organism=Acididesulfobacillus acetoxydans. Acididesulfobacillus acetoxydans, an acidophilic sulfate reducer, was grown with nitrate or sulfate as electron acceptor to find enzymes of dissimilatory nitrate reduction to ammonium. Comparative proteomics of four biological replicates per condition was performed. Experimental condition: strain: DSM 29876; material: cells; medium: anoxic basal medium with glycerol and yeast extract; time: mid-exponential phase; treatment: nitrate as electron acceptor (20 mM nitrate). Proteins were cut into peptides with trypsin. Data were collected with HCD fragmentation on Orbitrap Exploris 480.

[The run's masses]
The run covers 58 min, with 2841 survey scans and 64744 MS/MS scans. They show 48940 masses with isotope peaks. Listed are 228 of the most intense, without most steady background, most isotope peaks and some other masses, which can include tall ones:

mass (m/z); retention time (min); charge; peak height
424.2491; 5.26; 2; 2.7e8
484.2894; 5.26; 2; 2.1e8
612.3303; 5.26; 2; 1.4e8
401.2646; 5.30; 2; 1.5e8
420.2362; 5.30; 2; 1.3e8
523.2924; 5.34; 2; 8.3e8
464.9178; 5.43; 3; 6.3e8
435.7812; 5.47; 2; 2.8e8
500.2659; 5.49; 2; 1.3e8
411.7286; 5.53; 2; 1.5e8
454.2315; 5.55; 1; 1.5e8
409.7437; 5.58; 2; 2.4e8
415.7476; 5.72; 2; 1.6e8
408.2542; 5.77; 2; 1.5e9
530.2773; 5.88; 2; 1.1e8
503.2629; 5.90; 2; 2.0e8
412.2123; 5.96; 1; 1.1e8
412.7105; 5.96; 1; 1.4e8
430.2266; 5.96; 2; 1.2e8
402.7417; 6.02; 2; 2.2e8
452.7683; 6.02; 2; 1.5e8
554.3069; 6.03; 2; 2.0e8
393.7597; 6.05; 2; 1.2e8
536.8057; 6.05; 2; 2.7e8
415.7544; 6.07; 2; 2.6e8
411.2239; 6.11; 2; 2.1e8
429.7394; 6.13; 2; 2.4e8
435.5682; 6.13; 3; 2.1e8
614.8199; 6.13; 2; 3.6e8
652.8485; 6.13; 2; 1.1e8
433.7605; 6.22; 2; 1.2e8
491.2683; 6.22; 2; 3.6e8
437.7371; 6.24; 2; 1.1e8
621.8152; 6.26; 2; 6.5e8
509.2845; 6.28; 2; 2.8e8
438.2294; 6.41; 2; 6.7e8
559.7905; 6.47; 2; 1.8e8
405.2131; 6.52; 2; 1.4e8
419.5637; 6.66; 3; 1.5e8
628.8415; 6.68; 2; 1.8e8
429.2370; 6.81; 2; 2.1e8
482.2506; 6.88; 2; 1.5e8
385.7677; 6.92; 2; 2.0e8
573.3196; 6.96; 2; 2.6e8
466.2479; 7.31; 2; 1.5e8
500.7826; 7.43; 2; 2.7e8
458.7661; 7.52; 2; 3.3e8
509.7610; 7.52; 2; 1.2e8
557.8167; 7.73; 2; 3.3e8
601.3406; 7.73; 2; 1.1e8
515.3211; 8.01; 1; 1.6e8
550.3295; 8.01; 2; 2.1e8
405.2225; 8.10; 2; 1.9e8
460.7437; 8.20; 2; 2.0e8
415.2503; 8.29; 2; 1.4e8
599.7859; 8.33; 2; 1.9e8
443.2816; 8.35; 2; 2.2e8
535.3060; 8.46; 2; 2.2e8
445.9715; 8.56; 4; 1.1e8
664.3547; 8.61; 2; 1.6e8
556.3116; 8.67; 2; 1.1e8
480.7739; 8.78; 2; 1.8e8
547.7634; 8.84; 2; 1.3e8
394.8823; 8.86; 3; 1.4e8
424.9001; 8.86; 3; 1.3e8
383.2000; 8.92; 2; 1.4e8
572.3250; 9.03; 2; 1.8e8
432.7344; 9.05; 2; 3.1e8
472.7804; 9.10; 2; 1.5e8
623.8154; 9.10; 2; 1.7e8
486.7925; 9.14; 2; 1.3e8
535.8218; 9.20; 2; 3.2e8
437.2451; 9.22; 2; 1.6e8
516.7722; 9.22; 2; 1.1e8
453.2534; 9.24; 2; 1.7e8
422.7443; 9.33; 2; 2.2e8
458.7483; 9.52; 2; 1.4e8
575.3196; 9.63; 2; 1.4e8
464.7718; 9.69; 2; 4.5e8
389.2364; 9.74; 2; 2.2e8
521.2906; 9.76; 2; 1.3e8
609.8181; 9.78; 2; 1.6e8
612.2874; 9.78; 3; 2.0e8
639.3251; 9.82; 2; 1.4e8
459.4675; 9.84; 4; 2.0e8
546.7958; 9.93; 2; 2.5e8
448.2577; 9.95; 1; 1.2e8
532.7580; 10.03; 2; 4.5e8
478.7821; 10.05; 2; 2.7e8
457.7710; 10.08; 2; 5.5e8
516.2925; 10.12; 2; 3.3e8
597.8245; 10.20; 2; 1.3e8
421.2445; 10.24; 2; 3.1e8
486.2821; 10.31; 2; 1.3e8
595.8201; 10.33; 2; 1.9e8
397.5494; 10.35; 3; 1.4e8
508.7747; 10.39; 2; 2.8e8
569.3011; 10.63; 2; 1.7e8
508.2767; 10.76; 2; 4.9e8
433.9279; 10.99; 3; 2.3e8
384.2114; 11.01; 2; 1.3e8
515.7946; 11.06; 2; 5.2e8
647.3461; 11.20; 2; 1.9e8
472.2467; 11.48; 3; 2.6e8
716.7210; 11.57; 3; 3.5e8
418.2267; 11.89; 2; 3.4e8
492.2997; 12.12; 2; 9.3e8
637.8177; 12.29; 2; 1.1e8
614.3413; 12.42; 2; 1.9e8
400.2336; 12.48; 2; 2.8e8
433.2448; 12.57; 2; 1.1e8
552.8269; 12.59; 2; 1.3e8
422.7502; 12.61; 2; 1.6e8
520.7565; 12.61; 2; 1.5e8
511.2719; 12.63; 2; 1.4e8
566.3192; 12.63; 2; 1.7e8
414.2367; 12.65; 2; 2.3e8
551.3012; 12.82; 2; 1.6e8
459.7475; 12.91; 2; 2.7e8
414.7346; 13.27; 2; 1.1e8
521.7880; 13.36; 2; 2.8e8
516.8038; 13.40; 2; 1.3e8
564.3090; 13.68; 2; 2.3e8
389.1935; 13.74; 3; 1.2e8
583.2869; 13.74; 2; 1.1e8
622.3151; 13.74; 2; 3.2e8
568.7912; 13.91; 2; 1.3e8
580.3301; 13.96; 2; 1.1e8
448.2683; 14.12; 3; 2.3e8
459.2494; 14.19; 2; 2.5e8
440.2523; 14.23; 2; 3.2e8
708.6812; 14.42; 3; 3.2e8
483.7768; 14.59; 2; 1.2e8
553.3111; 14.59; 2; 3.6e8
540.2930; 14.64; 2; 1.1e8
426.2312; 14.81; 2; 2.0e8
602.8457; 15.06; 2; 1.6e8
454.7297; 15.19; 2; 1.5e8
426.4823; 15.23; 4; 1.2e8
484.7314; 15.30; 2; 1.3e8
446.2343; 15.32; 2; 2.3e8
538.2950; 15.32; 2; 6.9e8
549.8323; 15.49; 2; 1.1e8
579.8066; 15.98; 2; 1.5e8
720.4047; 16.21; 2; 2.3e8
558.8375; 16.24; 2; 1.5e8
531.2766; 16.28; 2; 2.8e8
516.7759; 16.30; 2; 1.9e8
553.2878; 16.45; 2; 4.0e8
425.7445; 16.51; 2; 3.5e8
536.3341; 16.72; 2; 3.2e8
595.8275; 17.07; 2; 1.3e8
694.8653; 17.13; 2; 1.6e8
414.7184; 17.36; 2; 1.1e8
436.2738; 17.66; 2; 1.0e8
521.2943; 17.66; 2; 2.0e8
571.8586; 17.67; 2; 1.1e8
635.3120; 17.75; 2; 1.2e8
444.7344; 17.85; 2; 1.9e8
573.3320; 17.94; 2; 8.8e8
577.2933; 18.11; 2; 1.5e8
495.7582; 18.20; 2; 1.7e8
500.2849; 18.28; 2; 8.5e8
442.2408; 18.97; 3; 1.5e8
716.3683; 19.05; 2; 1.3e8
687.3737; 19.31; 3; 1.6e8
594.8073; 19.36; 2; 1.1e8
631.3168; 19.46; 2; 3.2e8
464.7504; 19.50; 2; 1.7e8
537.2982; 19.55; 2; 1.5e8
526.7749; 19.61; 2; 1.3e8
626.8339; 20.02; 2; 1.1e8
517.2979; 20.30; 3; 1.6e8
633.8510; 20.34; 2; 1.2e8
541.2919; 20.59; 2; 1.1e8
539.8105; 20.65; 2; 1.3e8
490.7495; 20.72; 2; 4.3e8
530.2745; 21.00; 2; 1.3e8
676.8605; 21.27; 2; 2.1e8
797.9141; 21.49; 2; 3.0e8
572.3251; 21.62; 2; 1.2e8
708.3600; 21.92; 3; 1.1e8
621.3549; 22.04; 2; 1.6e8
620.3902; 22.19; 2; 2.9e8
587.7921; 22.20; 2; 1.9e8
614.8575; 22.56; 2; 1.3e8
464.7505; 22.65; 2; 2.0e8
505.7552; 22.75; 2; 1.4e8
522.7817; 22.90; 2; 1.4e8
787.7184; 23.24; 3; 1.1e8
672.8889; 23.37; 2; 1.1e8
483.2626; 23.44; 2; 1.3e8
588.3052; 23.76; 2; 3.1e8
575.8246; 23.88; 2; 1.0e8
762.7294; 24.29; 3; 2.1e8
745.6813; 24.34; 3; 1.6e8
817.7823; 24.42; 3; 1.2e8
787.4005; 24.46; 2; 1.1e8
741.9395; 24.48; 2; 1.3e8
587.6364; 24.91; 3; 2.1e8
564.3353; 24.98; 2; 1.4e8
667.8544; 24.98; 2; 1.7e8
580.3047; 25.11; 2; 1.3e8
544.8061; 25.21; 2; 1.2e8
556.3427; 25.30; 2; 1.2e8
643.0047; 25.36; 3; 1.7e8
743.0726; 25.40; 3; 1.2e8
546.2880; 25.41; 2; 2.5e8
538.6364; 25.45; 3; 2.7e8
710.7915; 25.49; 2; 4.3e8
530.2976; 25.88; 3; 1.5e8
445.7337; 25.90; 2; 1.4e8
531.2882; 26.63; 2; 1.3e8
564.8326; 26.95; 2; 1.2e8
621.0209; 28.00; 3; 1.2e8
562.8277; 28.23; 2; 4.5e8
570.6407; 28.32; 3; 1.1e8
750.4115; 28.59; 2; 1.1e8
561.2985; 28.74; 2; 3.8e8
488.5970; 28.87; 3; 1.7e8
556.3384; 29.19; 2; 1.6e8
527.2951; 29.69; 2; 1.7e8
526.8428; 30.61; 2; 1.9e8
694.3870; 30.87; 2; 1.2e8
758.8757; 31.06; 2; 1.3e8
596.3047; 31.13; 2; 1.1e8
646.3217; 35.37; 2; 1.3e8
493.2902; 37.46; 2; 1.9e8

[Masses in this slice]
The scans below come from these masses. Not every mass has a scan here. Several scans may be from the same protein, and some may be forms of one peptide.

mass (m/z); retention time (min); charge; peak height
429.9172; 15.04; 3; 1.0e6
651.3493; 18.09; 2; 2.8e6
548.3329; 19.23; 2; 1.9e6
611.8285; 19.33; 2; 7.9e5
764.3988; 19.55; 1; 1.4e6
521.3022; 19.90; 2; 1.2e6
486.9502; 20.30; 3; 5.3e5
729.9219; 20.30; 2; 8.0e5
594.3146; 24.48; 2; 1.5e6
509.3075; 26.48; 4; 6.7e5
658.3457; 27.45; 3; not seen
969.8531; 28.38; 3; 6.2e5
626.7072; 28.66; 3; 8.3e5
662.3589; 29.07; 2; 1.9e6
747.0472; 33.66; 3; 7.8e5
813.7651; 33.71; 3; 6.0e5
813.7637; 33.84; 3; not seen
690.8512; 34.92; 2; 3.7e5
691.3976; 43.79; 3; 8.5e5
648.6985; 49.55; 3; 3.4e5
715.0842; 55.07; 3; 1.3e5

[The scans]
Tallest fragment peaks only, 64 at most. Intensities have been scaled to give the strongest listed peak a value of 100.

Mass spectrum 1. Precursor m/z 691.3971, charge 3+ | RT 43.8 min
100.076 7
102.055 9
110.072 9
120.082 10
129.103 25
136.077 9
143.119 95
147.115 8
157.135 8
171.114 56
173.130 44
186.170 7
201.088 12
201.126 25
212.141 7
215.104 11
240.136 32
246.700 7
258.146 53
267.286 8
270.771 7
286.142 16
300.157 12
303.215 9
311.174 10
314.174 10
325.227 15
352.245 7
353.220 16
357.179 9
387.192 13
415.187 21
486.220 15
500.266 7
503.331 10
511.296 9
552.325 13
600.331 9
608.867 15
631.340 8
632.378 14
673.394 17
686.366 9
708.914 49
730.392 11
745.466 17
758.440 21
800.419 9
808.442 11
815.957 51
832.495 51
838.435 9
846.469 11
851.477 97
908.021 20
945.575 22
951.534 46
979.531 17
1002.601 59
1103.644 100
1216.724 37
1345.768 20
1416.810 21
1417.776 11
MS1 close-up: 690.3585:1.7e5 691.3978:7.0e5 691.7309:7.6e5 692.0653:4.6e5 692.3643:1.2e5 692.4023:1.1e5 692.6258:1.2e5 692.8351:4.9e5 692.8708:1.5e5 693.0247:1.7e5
Sequence: GLSLADVAEITGLSLETVRK
Confidence: 99%
Labelled peaks: imm E = 102.055 | y1-H2O = 129.103 | a2 = 143.119 | y1 = 147.115 | b2 = 171.114 | int. LS-CO = 173.130 | int. AE = 201.088 | int. LS = 201.126 | int. DV = 215.104 | b3-H2O = 240.136 | b3 = 258.146 | int. ADV = 286.142 | int. LAD = 300.157 | y2 = 303.215 | int. AEI = 314.174 | b4-H2O = 353.220 | int. ADVA = 357.179 | int. SLAD = 387.192 | int. DVAE = 415.187 | y4 = 503.331 | y10(2+) = 552.325 | y11(2+) = 608.867 | y5 = 632.378 | y12(2+) = 673.394 | y13(2+) = 708.914 | y6 = 745.466 | y14(2+) = 758.440 | y15(2+) = 815.957 | y7 = 832.495 | b9-H2O = 838.435 | y16(2+) = 851.477 | y17(2+) = 908.021 | y8 = 945.575 | y18(2+) = 951.534 | y9 = 1002.601 | y10 = 1103.644 | y11 = 1216.724 | y12 = 1345.768 | y13 = 1416.810

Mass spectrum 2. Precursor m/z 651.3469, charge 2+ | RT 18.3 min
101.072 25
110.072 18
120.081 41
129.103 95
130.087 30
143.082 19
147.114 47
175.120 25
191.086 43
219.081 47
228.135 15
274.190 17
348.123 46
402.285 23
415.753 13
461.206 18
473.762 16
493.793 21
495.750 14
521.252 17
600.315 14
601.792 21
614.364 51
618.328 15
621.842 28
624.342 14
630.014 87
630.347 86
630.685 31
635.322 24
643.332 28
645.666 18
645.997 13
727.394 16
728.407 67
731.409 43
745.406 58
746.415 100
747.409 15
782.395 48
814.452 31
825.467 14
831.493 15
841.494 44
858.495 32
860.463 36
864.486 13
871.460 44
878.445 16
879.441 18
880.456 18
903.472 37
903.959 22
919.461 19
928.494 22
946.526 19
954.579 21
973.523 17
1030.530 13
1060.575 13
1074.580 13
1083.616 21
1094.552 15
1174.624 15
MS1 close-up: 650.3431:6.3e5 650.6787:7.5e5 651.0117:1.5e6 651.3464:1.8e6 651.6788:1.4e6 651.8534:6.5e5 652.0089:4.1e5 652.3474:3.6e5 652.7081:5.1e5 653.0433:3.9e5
Sequence: SMELLNPDVRK
Confidence: 90%
Labelled peaks: y1-H2O = 129.103 | y1-NH3 = 130.087 | y1 = 147.114 | a2 = 191.086 | b2 = 219.081 | b3 = 348.123 | y3 = 402.285 | b4 = 461.206 | y5 = 614.364 | y6 = 728.407 | y7 = 841.494 | y8 = 954.579 | y9 = 1083.616

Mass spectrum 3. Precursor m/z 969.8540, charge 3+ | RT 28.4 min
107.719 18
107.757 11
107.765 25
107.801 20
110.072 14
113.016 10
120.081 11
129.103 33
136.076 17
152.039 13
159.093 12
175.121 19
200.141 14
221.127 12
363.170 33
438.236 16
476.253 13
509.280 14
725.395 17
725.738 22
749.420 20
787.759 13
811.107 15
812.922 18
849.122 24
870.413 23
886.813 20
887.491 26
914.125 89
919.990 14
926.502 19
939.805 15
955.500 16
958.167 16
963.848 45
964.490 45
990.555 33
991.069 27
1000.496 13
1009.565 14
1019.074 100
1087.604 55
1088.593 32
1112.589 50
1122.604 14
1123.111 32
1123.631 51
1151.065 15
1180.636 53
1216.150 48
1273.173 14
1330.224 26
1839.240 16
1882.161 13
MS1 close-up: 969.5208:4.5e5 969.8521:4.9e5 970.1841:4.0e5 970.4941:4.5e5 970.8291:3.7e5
Sequence: TFNLADAHGPIGTAVIRYPSASPALNPR at M+1
Confidence: 90%
Labelled peaks: imm H = 110.072 | imm F = 120.081 | imm Y = 136.076 | y1 = 175.121 | a2 = 221.127 | b3 = 363.170 | b4 = 476.253 | b8 = 870.413 | y26(3+) = 886.813 | parent-NH3(3+) = 963.848 | y19(2+) = 990.555 | y10 = 1009.565 | y20(2+) = 1019.074 | y21(2+) = 1087.604 | y22(2+) = 1123.111 | y23(2+) = 1180.636 | y24(2+) = 1216.150

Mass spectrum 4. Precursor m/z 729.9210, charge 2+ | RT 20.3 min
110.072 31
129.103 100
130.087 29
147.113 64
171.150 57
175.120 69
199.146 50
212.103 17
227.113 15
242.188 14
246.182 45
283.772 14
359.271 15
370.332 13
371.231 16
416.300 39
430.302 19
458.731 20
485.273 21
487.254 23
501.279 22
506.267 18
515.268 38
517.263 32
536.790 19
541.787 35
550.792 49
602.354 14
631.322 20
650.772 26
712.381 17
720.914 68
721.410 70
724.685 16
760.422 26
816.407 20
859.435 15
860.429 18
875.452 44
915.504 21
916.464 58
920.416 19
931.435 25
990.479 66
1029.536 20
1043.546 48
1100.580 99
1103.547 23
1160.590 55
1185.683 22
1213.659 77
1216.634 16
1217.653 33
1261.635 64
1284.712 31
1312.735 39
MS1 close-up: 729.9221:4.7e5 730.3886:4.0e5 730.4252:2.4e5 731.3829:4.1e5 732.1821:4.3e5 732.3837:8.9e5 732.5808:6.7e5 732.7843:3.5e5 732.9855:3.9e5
Sequence: SRETGGTGIGLALVK
Confidence: 90%
Labelled peaks: y1-H2O = 129.103 | y1-NH3 = 130.087 | y1 = 147.113 | b2-NH3 = 227.113 | y2 = 246.182 | y3 = 359.271 | y4 = 430.302 | b10(2+) = 458.731 | b11-H2O(2+) = 506.267 | b11(2+) = 515.268 | b12-H2O(2+) = 541.787 | b12(2+) = 550.792 | parent-H2O(2+) = 720.914 | parent-NH3(2+) = 721.410 | b9 = 859.435 | b10 = 916.464 | b11 = 1029.536 | b12 = 1100.580 | b13 = 1213.659 | b14 = 1312.735
Likely co-fragmented peptide: VVTGLDDGTNVEIK (2+), giving b2 = 199.146 | y5 = 602.354 | y7 = 760.422 | y8 = 875.452 | y9 = 990.479 | y11 = 1160.590 | y12 = 1261.635

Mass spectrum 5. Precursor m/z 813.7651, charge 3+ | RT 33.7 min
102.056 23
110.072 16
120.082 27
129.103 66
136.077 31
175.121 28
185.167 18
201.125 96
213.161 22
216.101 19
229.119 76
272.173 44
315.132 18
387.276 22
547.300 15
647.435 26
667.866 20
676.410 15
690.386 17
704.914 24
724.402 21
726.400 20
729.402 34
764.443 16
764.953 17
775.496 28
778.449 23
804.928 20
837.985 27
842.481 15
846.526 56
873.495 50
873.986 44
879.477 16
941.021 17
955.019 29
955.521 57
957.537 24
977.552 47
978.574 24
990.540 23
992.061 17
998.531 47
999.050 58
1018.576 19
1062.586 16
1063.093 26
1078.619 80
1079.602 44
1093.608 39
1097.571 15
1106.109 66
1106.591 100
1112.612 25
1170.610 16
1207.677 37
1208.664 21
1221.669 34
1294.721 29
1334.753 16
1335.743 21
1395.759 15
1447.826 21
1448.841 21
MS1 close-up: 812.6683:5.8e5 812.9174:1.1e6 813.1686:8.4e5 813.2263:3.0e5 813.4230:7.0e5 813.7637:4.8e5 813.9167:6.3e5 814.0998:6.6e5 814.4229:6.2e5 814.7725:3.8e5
Sequence: VESGASYANILLQHNLGALSEPR
Confidence: 99%
Labelled peaks: imm E = 102.056 | imm H = 110.072 | imm Y = 136.077 | y1 = 175.121 | a2 = 201.125 | int. SGA = 216.101 | b2 = 229.119 | y2 = 272.173 | y10(2+) = 547.300 | y12(2+) = 667.866 | y13(2+) = 724.402 | y7 = 729.402 | y15(2+) = 837.985 | y8 = 842.481 | y16(2+) = 873.495 | y17(2+) = 955.019 | y17(2+) isotope = 955.521 | y18(2+) = 998.531 | y20(2+) = 1062.586 | y20(2+) isotope = 1063.093 | y21-NH3(2+) = 1097.571 | y21(2+) = 1106.109 | y22(2+) = 1170.610 | y12 = 1334.753 | y13 = 1447.826 | y13 isotope = 1448.841

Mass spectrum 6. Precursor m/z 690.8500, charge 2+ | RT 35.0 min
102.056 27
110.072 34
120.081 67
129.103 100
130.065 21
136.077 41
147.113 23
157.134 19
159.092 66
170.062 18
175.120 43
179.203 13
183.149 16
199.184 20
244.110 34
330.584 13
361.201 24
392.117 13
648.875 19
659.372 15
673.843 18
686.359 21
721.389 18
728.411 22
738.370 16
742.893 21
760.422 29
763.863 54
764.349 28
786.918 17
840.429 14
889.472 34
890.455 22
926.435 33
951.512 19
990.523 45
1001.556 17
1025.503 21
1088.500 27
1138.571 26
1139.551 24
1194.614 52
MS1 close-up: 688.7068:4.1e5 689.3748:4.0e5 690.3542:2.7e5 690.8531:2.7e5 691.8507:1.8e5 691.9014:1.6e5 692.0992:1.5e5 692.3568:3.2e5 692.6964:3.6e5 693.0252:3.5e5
Sequence: WGFTETEELLR
Confidence: 99%
Labelled peaks: imm E = 102.056 | imm F = 120.081 | imm W = 159.092 | y1 = 175.120 | b2 = 244.110 | y5 = 659.372 | y6 = 760.422 | y7 = 889.472 | y8 = 990.523 | y10 = 1194.614

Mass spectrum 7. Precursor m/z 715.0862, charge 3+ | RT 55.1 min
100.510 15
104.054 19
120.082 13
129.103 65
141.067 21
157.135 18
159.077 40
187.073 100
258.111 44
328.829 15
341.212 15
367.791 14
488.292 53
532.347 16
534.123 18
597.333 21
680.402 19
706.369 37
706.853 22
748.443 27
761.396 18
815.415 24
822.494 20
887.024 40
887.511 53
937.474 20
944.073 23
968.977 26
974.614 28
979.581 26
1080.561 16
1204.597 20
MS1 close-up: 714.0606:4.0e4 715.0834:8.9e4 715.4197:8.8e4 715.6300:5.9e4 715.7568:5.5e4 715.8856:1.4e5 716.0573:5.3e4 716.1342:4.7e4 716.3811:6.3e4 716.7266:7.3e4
Sequence: GEALEEADLLKLIFLPLMK
Confidence: 90%
Labelled peaks: imm M = 104.054 | imm F = 120.082 | y1-H2O = 129.103 | a2 = 159.077 | b2 = 187.073 | b3 = 258.111 | y4 = 488.292 | y6 = 748.443 | y14(2+) = 822.494 | y15(2+) = 887.024 | y8 = 974.614

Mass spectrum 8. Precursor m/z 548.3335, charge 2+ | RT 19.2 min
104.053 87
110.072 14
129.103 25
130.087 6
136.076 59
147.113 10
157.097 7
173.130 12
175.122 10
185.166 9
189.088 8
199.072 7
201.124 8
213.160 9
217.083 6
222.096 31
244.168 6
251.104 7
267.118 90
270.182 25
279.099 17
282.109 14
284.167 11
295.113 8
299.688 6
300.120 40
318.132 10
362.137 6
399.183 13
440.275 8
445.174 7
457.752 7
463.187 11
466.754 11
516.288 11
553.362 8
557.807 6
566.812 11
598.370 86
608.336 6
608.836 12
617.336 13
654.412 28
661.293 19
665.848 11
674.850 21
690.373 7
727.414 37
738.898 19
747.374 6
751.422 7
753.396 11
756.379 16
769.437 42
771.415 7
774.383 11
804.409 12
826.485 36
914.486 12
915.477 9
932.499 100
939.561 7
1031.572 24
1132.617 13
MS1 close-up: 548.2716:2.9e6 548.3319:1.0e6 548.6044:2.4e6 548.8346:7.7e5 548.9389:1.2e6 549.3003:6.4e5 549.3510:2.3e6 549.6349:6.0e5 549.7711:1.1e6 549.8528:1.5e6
Sequence: GVIVEPGAVVR
Confidence: 99%
Labelled peaks: a2 = 129.103 | b2 = 157.097 | y1 = 175.122 | b3 = 270.182 | y6(2+) = 299.688 | y6 = 598.370 | y7 = 727.414 | y8 = 826.485 | y9 = 939.561
Likely co-fragmented peptide: MYDTTVYDTLRHK (3+), giving y1 = 147.113 | b2 = 295.113 | y3 = 440.275 | y4 = 553.362 | y5 = 654.412 | y6 = 769.437 | y7 = 932.499 | y8 = 1031.572 | y9 = 1132.617

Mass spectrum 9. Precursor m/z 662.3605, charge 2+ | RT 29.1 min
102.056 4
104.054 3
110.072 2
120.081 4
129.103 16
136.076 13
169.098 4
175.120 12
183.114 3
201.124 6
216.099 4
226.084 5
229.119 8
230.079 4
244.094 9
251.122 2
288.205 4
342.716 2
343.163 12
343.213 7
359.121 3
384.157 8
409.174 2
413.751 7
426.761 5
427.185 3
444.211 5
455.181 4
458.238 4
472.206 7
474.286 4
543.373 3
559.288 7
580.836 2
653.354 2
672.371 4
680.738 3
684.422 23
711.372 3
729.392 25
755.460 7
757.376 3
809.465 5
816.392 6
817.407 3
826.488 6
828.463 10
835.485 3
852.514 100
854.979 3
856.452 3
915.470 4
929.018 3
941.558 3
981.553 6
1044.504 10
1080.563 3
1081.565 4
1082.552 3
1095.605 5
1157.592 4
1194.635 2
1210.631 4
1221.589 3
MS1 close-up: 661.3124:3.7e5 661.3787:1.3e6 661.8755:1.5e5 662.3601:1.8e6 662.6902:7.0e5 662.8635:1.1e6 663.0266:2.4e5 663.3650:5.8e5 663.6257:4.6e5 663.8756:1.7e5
Sequence: LDNEPAPLWIR
Confidence: 99%
Labelled peaks: imm E = 102.056 | int. PA = 169.098 | y1 = 175.120 | a2 = 201.124 | int. NE-CO = 216.099 | int. NE-H2O = 226.084 | b2 = 229.119 | int. DN = 230.079 | int. NE = 244.094 | y2 = 288.205 | y5(2+) = 342.716 | b3 = 343.163 | int. DNE = 359.121 | y7(2+) = 426.761 | a4 = 444.211 | b4-NH3 = 455.181 | b4 = 472.206 | y3 = 474.286 | parent-H2O(2+) = 653.354 | y5 = 684.422 | y6 = 755.460 | y7-NH3 = 835.485 | y7 = 852.514 | y8 = 981.553 | y9 = 1095.605 | y10 = 1210.631

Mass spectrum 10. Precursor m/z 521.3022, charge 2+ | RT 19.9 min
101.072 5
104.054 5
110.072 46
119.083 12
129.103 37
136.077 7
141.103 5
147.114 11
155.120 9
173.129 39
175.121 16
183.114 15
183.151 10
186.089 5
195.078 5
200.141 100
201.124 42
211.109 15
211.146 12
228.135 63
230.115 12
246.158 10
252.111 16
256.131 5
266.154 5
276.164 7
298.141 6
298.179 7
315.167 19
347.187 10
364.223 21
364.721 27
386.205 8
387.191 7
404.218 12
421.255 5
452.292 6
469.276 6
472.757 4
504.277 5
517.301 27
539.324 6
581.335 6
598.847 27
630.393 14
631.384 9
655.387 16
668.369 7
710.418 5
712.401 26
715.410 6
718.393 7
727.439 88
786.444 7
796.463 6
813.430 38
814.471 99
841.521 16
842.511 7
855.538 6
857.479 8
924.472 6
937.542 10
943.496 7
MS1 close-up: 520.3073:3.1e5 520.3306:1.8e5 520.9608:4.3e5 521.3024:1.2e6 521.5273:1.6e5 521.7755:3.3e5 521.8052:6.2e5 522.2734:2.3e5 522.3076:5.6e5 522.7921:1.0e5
Sequence: NLSPLLQEK
Confidence: 99%
Labelled peaks: imm Q = 101.072 | y1-H2O = 129.103 | y1 = 147.114 | int. LS-CO = 173.129 | int. LS-H2O = 183.114 | int. PL-CO = 183.151 | a2 = 200.141 | int. LS = 201.124 | b2-NH3 = 211.109 | int. PL = 211.146 | b2 = 228.135 | b3-NH3 = 298.141 | int. LSP = 298.179 | b3 = 315.167 | y6(2+) = 364.223 | y3-H2O = 386.205 | y3-NH3 = 387.191 | y3 = 404.218 | int. PLLQ = 452.292 | y4 = 517.301 | int. PLLQE = 581.335 | y6-NH3 = 710.418 | y6 = 727.439 | y7-H2O = 796.463 | y7 = 814.471

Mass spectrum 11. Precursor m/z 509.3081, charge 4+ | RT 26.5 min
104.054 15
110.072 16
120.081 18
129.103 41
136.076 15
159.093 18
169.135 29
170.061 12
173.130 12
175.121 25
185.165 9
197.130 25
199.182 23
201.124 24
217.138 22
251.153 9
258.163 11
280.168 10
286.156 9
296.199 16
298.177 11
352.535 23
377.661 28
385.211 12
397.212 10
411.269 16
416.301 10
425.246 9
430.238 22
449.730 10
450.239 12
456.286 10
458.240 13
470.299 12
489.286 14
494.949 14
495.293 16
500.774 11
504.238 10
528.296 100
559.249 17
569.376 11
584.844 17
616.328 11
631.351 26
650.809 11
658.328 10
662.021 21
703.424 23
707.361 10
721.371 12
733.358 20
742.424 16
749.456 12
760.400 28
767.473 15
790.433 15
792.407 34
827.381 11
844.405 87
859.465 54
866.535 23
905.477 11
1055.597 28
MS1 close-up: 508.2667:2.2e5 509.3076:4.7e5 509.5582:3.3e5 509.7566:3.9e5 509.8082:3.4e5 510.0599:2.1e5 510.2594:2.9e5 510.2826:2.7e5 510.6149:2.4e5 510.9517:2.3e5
Sequence: IKDIVPTVLPVVEAQEKR
Confidence: 99%
Labelled peaks: y1 = 175.121 | int. VPT-H2O = 280.168 | int. PVV = 296.199 | int. VPT = 298.177 | y9(3+) = 352.535 | y7(2+) = 430.238 | int. KDIV = 456.286 | b4 = 470.299 | y13(3+) = 489.286 | y9(2+) = 528.296 | b5 = 569.376 | y10(2+) = 584.844 | y5 = 631.351 | b7-H2O = 749.456 | y6 = 760.400 | b7 = 767.473 | y7 = 859.465 | b8 = 866.535 | y9 = 1055.597

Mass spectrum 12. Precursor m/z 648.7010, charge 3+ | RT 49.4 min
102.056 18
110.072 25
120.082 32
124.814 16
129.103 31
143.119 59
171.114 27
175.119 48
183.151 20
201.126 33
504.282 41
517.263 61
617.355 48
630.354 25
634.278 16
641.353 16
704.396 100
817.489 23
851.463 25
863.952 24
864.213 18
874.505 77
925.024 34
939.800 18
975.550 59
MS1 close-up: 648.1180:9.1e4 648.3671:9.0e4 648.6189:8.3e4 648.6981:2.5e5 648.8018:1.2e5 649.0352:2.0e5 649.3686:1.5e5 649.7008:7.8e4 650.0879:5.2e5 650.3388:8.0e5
Relative to scan 1, the neutral mass is about 128.09 Da lighter. Shared peaks include that scan's b2. Moved by the same mass: that scan's y5 to 504.282 (y4 here), y7 to 704.396 (y6 here), y8 to 817.489 (y7 here), y9 to 874.505 (y8 here), y10 to 975.550 (y9 here).
Sequence: GLSLADVAEITGLSLETVR
Confidence: 90%
Labelled peaks: imm E = 102.056 | a2 = 143.119 | b2 = 171.114 | y1 = 175.119 | int. LS = 201.126 | y4 = 504.282 | y6 = 704.396 | y7 = 817.489 | y8 = 874.505 | y9 = 975.550

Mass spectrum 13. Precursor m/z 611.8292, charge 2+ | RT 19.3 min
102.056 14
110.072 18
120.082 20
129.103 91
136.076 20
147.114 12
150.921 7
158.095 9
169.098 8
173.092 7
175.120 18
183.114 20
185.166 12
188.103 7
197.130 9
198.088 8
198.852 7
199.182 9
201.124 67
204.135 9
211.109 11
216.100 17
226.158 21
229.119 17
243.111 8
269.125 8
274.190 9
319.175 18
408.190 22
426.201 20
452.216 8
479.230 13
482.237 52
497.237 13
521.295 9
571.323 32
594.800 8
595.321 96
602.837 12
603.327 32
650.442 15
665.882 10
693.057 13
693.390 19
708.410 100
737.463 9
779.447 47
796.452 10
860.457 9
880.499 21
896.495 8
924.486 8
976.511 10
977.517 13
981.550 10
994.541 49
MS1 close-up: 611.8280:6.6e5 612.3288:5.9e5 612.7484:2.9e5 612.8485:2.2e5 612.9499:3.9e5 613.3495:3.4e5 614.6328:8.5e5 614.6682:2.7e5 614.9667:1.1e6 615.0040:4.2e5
Sequence: EVNTAIIYSGR
Confidence: 99%
Labelled peaks: a1 = 102.056 | imm Y = 136.076 | y1-NH3 = 158.095 | int. TA = 173.092 | y1 = 175.120 | int. NT-CO = 188.103 | int. NT-H2O = 198.088 | a2 = 201.124 | b2-H2O = 211.109 | int. NT = 216.100 | b2 = 229.119 | y3 = 319.175 | b4-H2O = 426.201 | y4 = 482.237 | b5-H2O = 497.237 | y5 = 595.321 | y6 = 708.410 | y7 = 779.447 | y8 = 880.499 | y9-NH3 = 977.517 | y9 = 994.541

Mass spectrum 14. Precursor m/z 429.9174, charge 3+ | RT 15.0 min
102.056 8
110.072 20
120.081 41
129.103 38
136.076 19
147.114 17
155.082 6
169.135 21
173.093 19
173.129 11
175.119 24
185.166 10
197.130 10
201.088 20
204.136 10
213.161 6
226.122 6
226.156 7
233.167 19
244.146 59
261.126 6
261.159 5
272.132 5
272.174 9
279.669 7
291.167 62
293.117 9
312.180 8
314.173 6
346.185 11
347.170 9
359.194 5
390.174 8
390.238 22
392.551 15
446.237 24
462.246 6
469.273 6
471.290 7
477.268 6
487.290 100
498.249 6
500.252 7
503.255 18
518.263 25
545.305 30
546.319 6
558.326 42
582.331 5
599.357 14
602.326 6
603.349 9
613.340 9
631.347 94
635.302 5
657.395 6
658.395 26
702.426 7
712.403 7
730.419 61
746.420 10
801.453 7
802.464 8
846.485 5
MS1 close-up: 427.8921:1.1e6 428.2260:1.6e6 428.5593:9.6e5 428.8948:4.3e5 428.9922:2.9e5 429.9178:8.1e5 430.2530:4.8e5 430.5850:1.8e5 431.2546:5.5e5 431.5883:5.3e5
Sequence: KPYELVAPVSGK
Confidence: 99%
Labelled peaks: imm E = 102.056 | y1-H2O = 129.103 | imm Y = 136.076 | y1 = 147.114 | int. PV-CO = 169.135 | int. LV-CO = 185.166 | int. PV = 197.130 | y2 = 204.136 | int. LV = 213.161 | b2 = 226.156 | y5(2+) = 244.146 | int. PY = 261.126 | y6(2+) = 279.669 | y3 = 291.167 | int. YE = 293.117 | y4 = 390.238 | y5-H2O = 469.273 | y5 = 487.290 | b4-H2O = 500.252 | int. PYEL = 503.255 | b4 = 518.263 | y6 = 558.326 | a5 = 603.349 | b5-H2O = 613.340 | b5 = 631.347 | y7 = 657.395 | a6 = 702.426 | b6-H2O = 712.403 | b6 = 730.419 | b7 = 801.453

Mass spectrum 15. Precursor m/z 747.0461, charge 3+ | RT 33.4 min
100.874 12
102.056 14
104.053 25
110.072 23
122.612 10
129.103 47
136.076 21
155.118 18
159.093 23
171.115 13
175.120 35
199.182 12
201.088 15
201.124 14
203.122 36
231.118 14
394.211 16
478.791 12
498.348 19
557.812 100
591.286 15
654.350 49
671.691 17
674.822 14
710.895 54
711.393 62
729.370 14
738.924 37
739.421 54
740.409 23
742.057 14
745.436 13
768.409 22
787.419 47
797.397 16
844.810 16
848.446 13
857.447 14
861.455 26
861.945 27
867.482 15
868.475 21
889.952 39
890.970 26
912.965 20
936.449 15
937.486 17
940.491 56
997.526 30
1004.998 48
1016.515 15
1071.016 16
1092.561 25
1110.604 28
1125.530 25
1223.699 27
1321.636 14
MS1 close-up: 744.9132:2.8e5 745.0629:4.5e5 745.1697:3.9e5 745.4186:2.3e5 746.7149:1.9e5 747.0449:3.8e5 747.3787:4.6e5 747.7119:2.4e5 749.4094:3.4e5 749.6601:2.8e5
Sequence: VMETGWDLPWPEAAREPVR
Confidence: 90%
Labelled peaks: imm E = 102.056 | imm M = 104.053 | imm W = 159.093 | y1 = 175.120 | a2 = 203.122 | b2 = 231.118 | y11(2+) = 654.350 | y12(2+) = 710.895 | y12(2+) isotope = 711.393 | y13(2+) = 768.409 | y14(2+) = 861.455 | y15(2+) = 889.952 | y16(2+) = 940.491 | y17(2+) = 1004.998

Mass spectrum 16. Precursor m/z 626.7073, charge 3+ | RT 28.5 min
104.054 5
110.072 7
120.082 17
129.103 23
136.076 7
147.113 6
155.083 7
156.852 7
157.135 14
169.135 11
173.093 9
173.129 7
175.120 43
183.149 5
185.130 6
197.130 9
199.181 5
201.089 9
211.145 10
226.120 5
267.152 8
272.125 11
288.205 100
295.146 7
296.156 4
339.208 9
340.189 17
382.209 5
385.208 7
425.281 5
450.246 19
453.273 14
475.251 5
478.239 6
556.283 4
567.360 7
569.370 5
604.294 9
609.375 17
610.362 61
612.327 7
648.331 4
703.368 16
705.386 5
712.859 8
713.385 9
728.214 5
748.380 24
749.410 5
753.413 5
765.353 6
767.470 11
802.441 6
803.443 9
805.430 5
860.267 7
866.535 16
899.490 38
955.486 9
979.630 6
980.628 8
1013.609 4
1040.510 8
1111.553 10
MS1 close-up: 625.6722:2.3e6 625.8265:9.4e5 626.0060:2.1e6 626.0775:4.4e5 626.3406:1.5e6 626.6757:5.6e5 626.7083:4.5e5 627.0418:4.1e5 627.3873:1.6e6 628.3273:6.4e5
Compared with scan 11, the neutral mass is about 156.10 Da lighter. Shared peaks include scan 11's b5, b7 and b8. Shifted by that mass, divided by the ion's charge: scan 11's y5 to 475.251 (y4 here), y6 to 604.294 (y5 here), y7 to 703.368 (y6 here), y9 to 899.490 (y8 here), y9(2+) to 450.246 (y8(2+) here).
Sequence: IKDIVPTVLPVVEAQEK
Confidence: 99%
Labelled peaks: y1-H2O = 129.103 | y1 = 147.113 | b3-H2O = 339.208 | b3-NH3 = 340.189 | y8(2+) = 450.246 | b4-NH3 = 453.273 | y4 = 475.251 | b5 = 569.370 | y5 = 604.294 | y6 = 703.368 | b7 = 767.470 | y7 = 802.441 | b8 = 866.535 | y8 = 899.490 | b9 = 979.630
Likely co-fragmented peptide: EAAIAEAIAFKETEMQK (3+), giving b2 = 201.089 | b3 = 272.125 | b4 = 385.208 | y6 = 765.353 | y8 = 1040.510 | y9 = 1111.553

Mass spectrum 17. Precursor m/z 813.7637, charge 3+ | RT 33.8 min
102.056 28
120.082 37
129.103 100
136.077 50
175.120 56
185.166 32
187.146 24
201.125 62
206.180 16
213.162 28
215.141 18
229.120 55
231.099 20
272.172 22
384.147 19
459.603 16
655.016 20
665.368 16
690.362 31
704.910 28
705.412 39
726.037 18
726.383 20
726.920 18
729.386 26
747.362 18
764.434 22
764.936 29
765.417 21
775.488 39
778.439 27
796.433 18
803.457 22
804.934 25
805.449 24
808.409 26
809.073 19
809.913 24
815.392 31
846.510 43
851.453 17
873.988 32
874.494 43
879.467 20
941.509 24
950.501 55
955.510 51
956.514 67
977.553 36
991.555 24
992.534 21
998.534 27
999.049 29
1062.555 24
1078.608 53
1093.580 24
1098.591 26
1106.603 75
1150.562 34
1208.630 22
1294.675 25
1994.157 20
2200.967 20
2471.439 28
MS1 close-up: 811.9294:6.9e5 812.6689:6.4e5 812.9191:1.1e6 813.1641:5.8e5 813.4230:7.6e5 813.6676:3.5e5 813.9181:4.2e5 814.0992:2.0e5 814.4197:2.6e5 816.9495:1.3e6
The same precursor as scan 5 and at about the same time. The peaks in common include scan 5's b2, y1, y2, y7 and y18(2+).
Sequence: VESGASYANILLQHNLGALSEPR
Confidence: 90%
Labelled peaks: imm E = 102.056 | imm Y = 136.077 | y1 = 175.120 | a2 = 201.125 | b2 = 229.120 | y2 = 272.172 | y7 = 729.386 | y9 = 956.514 | y18(2+) = 998.534 | y20(2+) = 1062.555 | y10 = 1093.580

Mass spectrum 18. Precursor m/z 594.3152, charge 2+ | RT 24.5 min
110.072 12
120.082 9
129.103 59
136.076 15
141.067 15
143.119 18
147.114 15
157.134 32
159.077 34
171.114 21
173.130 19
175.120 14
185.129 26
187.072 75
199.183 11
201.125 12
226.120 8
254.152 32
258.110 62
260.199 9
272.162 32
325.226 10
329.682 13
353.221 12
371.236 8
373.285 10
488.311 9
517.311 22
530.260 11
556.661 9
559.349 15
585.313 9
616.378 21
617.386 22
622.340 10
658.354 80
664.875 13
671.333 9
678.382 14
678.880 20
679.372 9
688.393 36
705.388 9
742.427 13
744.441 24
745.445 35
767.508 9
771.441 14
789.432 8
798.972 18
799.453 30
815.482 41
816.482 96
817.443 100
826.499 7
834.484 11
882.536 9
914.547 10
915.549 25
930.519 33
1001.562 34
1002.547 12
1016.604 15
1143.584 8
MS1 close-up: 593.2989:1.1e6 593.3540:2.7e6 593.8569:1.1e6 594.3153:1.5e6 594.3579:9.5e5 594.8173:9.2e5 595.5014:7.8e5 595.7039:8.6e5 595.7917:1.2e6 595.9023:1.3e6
Sequence: GEALEEADLLK
Confidence: 99%
Labelled peaks: y1-H2O = 129.103 | y1 = 147.114 | a2 = 159.077 | b2 = 187.072 | b3 = 258.110 | y2 = 260.199 | y3 = 373.285 | y4 = 488.311 | y5 = 559.349 | parent-H2O(2+) = 585.313 | y6 = 688.393 | y7 = 817.443 | y8 = 930.519 | y9 = 1001.562
Likely co-fragmented peptide: GLTVAQVTQLR (2+), giving b2 = 171.114 | y1 = 175.120 | b3 = 272.162 | y4 = 517.311 | y5 = 616.378 | y6 = 744.441 | y7 = 815.482 | y8 = 914.547

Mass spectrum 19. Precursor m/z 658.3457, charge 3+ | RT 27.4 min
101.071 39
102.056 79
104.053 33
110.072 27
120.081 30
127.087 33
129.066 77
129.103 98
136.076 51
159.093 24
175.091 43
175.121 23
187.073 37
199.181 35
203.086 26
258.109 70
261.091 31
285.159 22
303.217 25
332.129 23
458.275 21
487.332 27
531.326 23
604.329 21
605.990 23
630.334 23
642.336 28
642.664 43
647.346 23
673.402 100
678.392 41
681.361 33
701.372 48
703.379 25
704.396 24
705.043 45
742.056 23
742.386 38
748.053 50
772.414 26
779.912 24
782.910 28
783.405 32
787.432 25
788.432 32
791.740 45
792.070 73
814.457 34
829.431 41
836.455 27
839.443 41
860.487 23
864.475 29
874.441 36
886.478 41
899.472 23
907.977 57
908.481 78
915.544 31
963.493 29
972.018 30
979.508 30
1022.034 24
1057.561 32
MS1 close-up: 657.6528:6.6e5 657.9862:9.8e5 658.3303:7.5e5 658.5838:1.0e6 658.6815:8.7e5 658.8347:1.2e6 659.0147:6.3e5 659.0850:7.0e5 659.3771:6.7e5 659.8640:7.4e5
Sequence: AMLDHLGAGKDWFLDRK
Confidence: 99%
Labelled peaks: imm M = 104.053 | imm H = 110.072 | imm F = 120.081 | y1-H2O = 129.103 | imm W = 159.093 | a2 = 175.091 | b2 = 203.086 | y2 = 303.217 | y4 = 531.326 | y5 = 678.392 | y12(2+) = 703.379 | y14(2+) = 829.431 | y6 = 864.475 | y7 = 979.508

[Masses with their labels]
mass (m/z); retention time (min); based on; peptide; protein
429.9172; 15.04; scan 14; KPYELVAPVSGK; Glucose-specific phosphotransferase enzyme IIA component (A0A8S0WZY5)
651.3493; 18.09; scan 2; SMELLNPDVRK; Glucose-1-phosphate adenylyltransferase (A0A8S0WHL3)
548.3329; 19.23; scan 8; GVIVEPGAVVR; Glucose-1-phosphate adenylyltransferase (A0A8S0WHL3)
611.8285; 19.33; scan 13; EVNTAIIYSGR; Lambda repressor-like, DNA-binding domain protein (A0A8S0WYM4)
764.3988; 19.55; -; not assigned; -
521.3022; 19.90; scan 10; NLSPLLQEK; histidine kinase (A0A8S0WX05)
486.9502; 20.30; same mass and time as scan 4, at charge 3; SRETGGTGIGLALVK; histidine kinase (A0A8S0WX05)
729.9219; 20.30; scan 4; SRETGGTGIGLALVK; histidine kinase (A0A8S0WX05)
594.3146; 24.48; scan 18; GEALEEADLLK; Lambda repressor-like, DNA-binding domain protein (A0A8S0WYM4)
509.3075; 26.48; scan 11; IKDIVPTVLPVVEAQEKR; Lambda repressor-like, DNA-binding domain protein (A0A8S0WYM4)
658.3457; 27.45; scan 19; AMLDHLGAGKDWFLDRK; Glucose-1-phosphate adenylyltransferase (A0A8S0WHL3)
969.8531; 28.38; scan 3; TFNLADAHGPIGTAVIRYPSASPALNPR at M+1; histidine kinase (A0A8S0WX05)
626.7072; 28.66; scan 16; IKDIVPTVLPVVEAQEK; Lambda repressor-like, DNA-binding domain protein (A0A8S0WYM4)
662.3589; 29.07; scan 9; LDNEPAPLWIR; 16S rRNA (cytosine(967)-C(5))-methyltransferase (A0A8S0W9P4)
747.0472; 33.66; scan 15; VMETGWDLPWPEAAREPVR; 16S rRNA (cytosine(967)-C(5))-methyltransferase (A0A8S0W9P4)
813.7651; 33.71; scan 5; VESGASYANILLQHNLGALSEPR; 16S rRNA (cytosine(967)-C(5))-methyltransferase (A0A8S0W9P4)
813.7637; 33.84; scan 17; VESGASYANILLQHNLGALSEPR; 16S rRNA (cytosine(967)-C(5))-methyltransferase (A0A8S0W9P4)
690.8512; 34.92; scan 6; WGFTETEELLR; 16S rRNA (cytosine(967)-C(5))-methyltransferase (A0A8S0W9P4)
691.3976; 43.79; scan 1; GLSLADVAEITGLSLETVRK; Lambda repressor-like, DNA-binding domain protein (A0A8S0WYM4)
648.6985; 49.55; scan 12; GLSLADVAEITGLSLETVR; Lambda repressor-like, DNA-binding domain protein (A0A8S0WYM4)
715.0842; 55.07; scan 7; GEALEEADLLKLIFLPLMK; Lambda repressor-like, DNA-binding domain protein (A0A8S0WYM4)

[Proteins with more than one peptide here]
- Scans 1, 7, 11, 12, 13, 16 and 18: 7 peptides of Lambda repressor-like, DNA-binding domain protein (DEACI_1504, A0A8S0WYM4). These scans cover residues 38-55, 98-108, 149-167 and 271-290 of its 297 residues.
- Scans 2, 8 and 19: 3 peptides of Glucose-1-phosphate adenylyltransferase (DEACI_0809, A0A8S0WHL3). These scans cover residues 63-79, 263-273 and 323-333 of its 382 residues.
- Scans 3, 4 and 10: 3 peptides of histidine kinase (DEACI_1294, A0A8S0WX05). These scans cover residues 126-153, 323-331 and 418-432 of its 486 residues.
- Scans 5, 6, 9, 15 and 17: 4 peptides of 16S rRNA (cytosine(967)-C(5))-methyltransferase (DEACI_0832, A0A8S0W9P4). These scans cover residues 16-38, 124-142 and 162-183 of its 452 residues.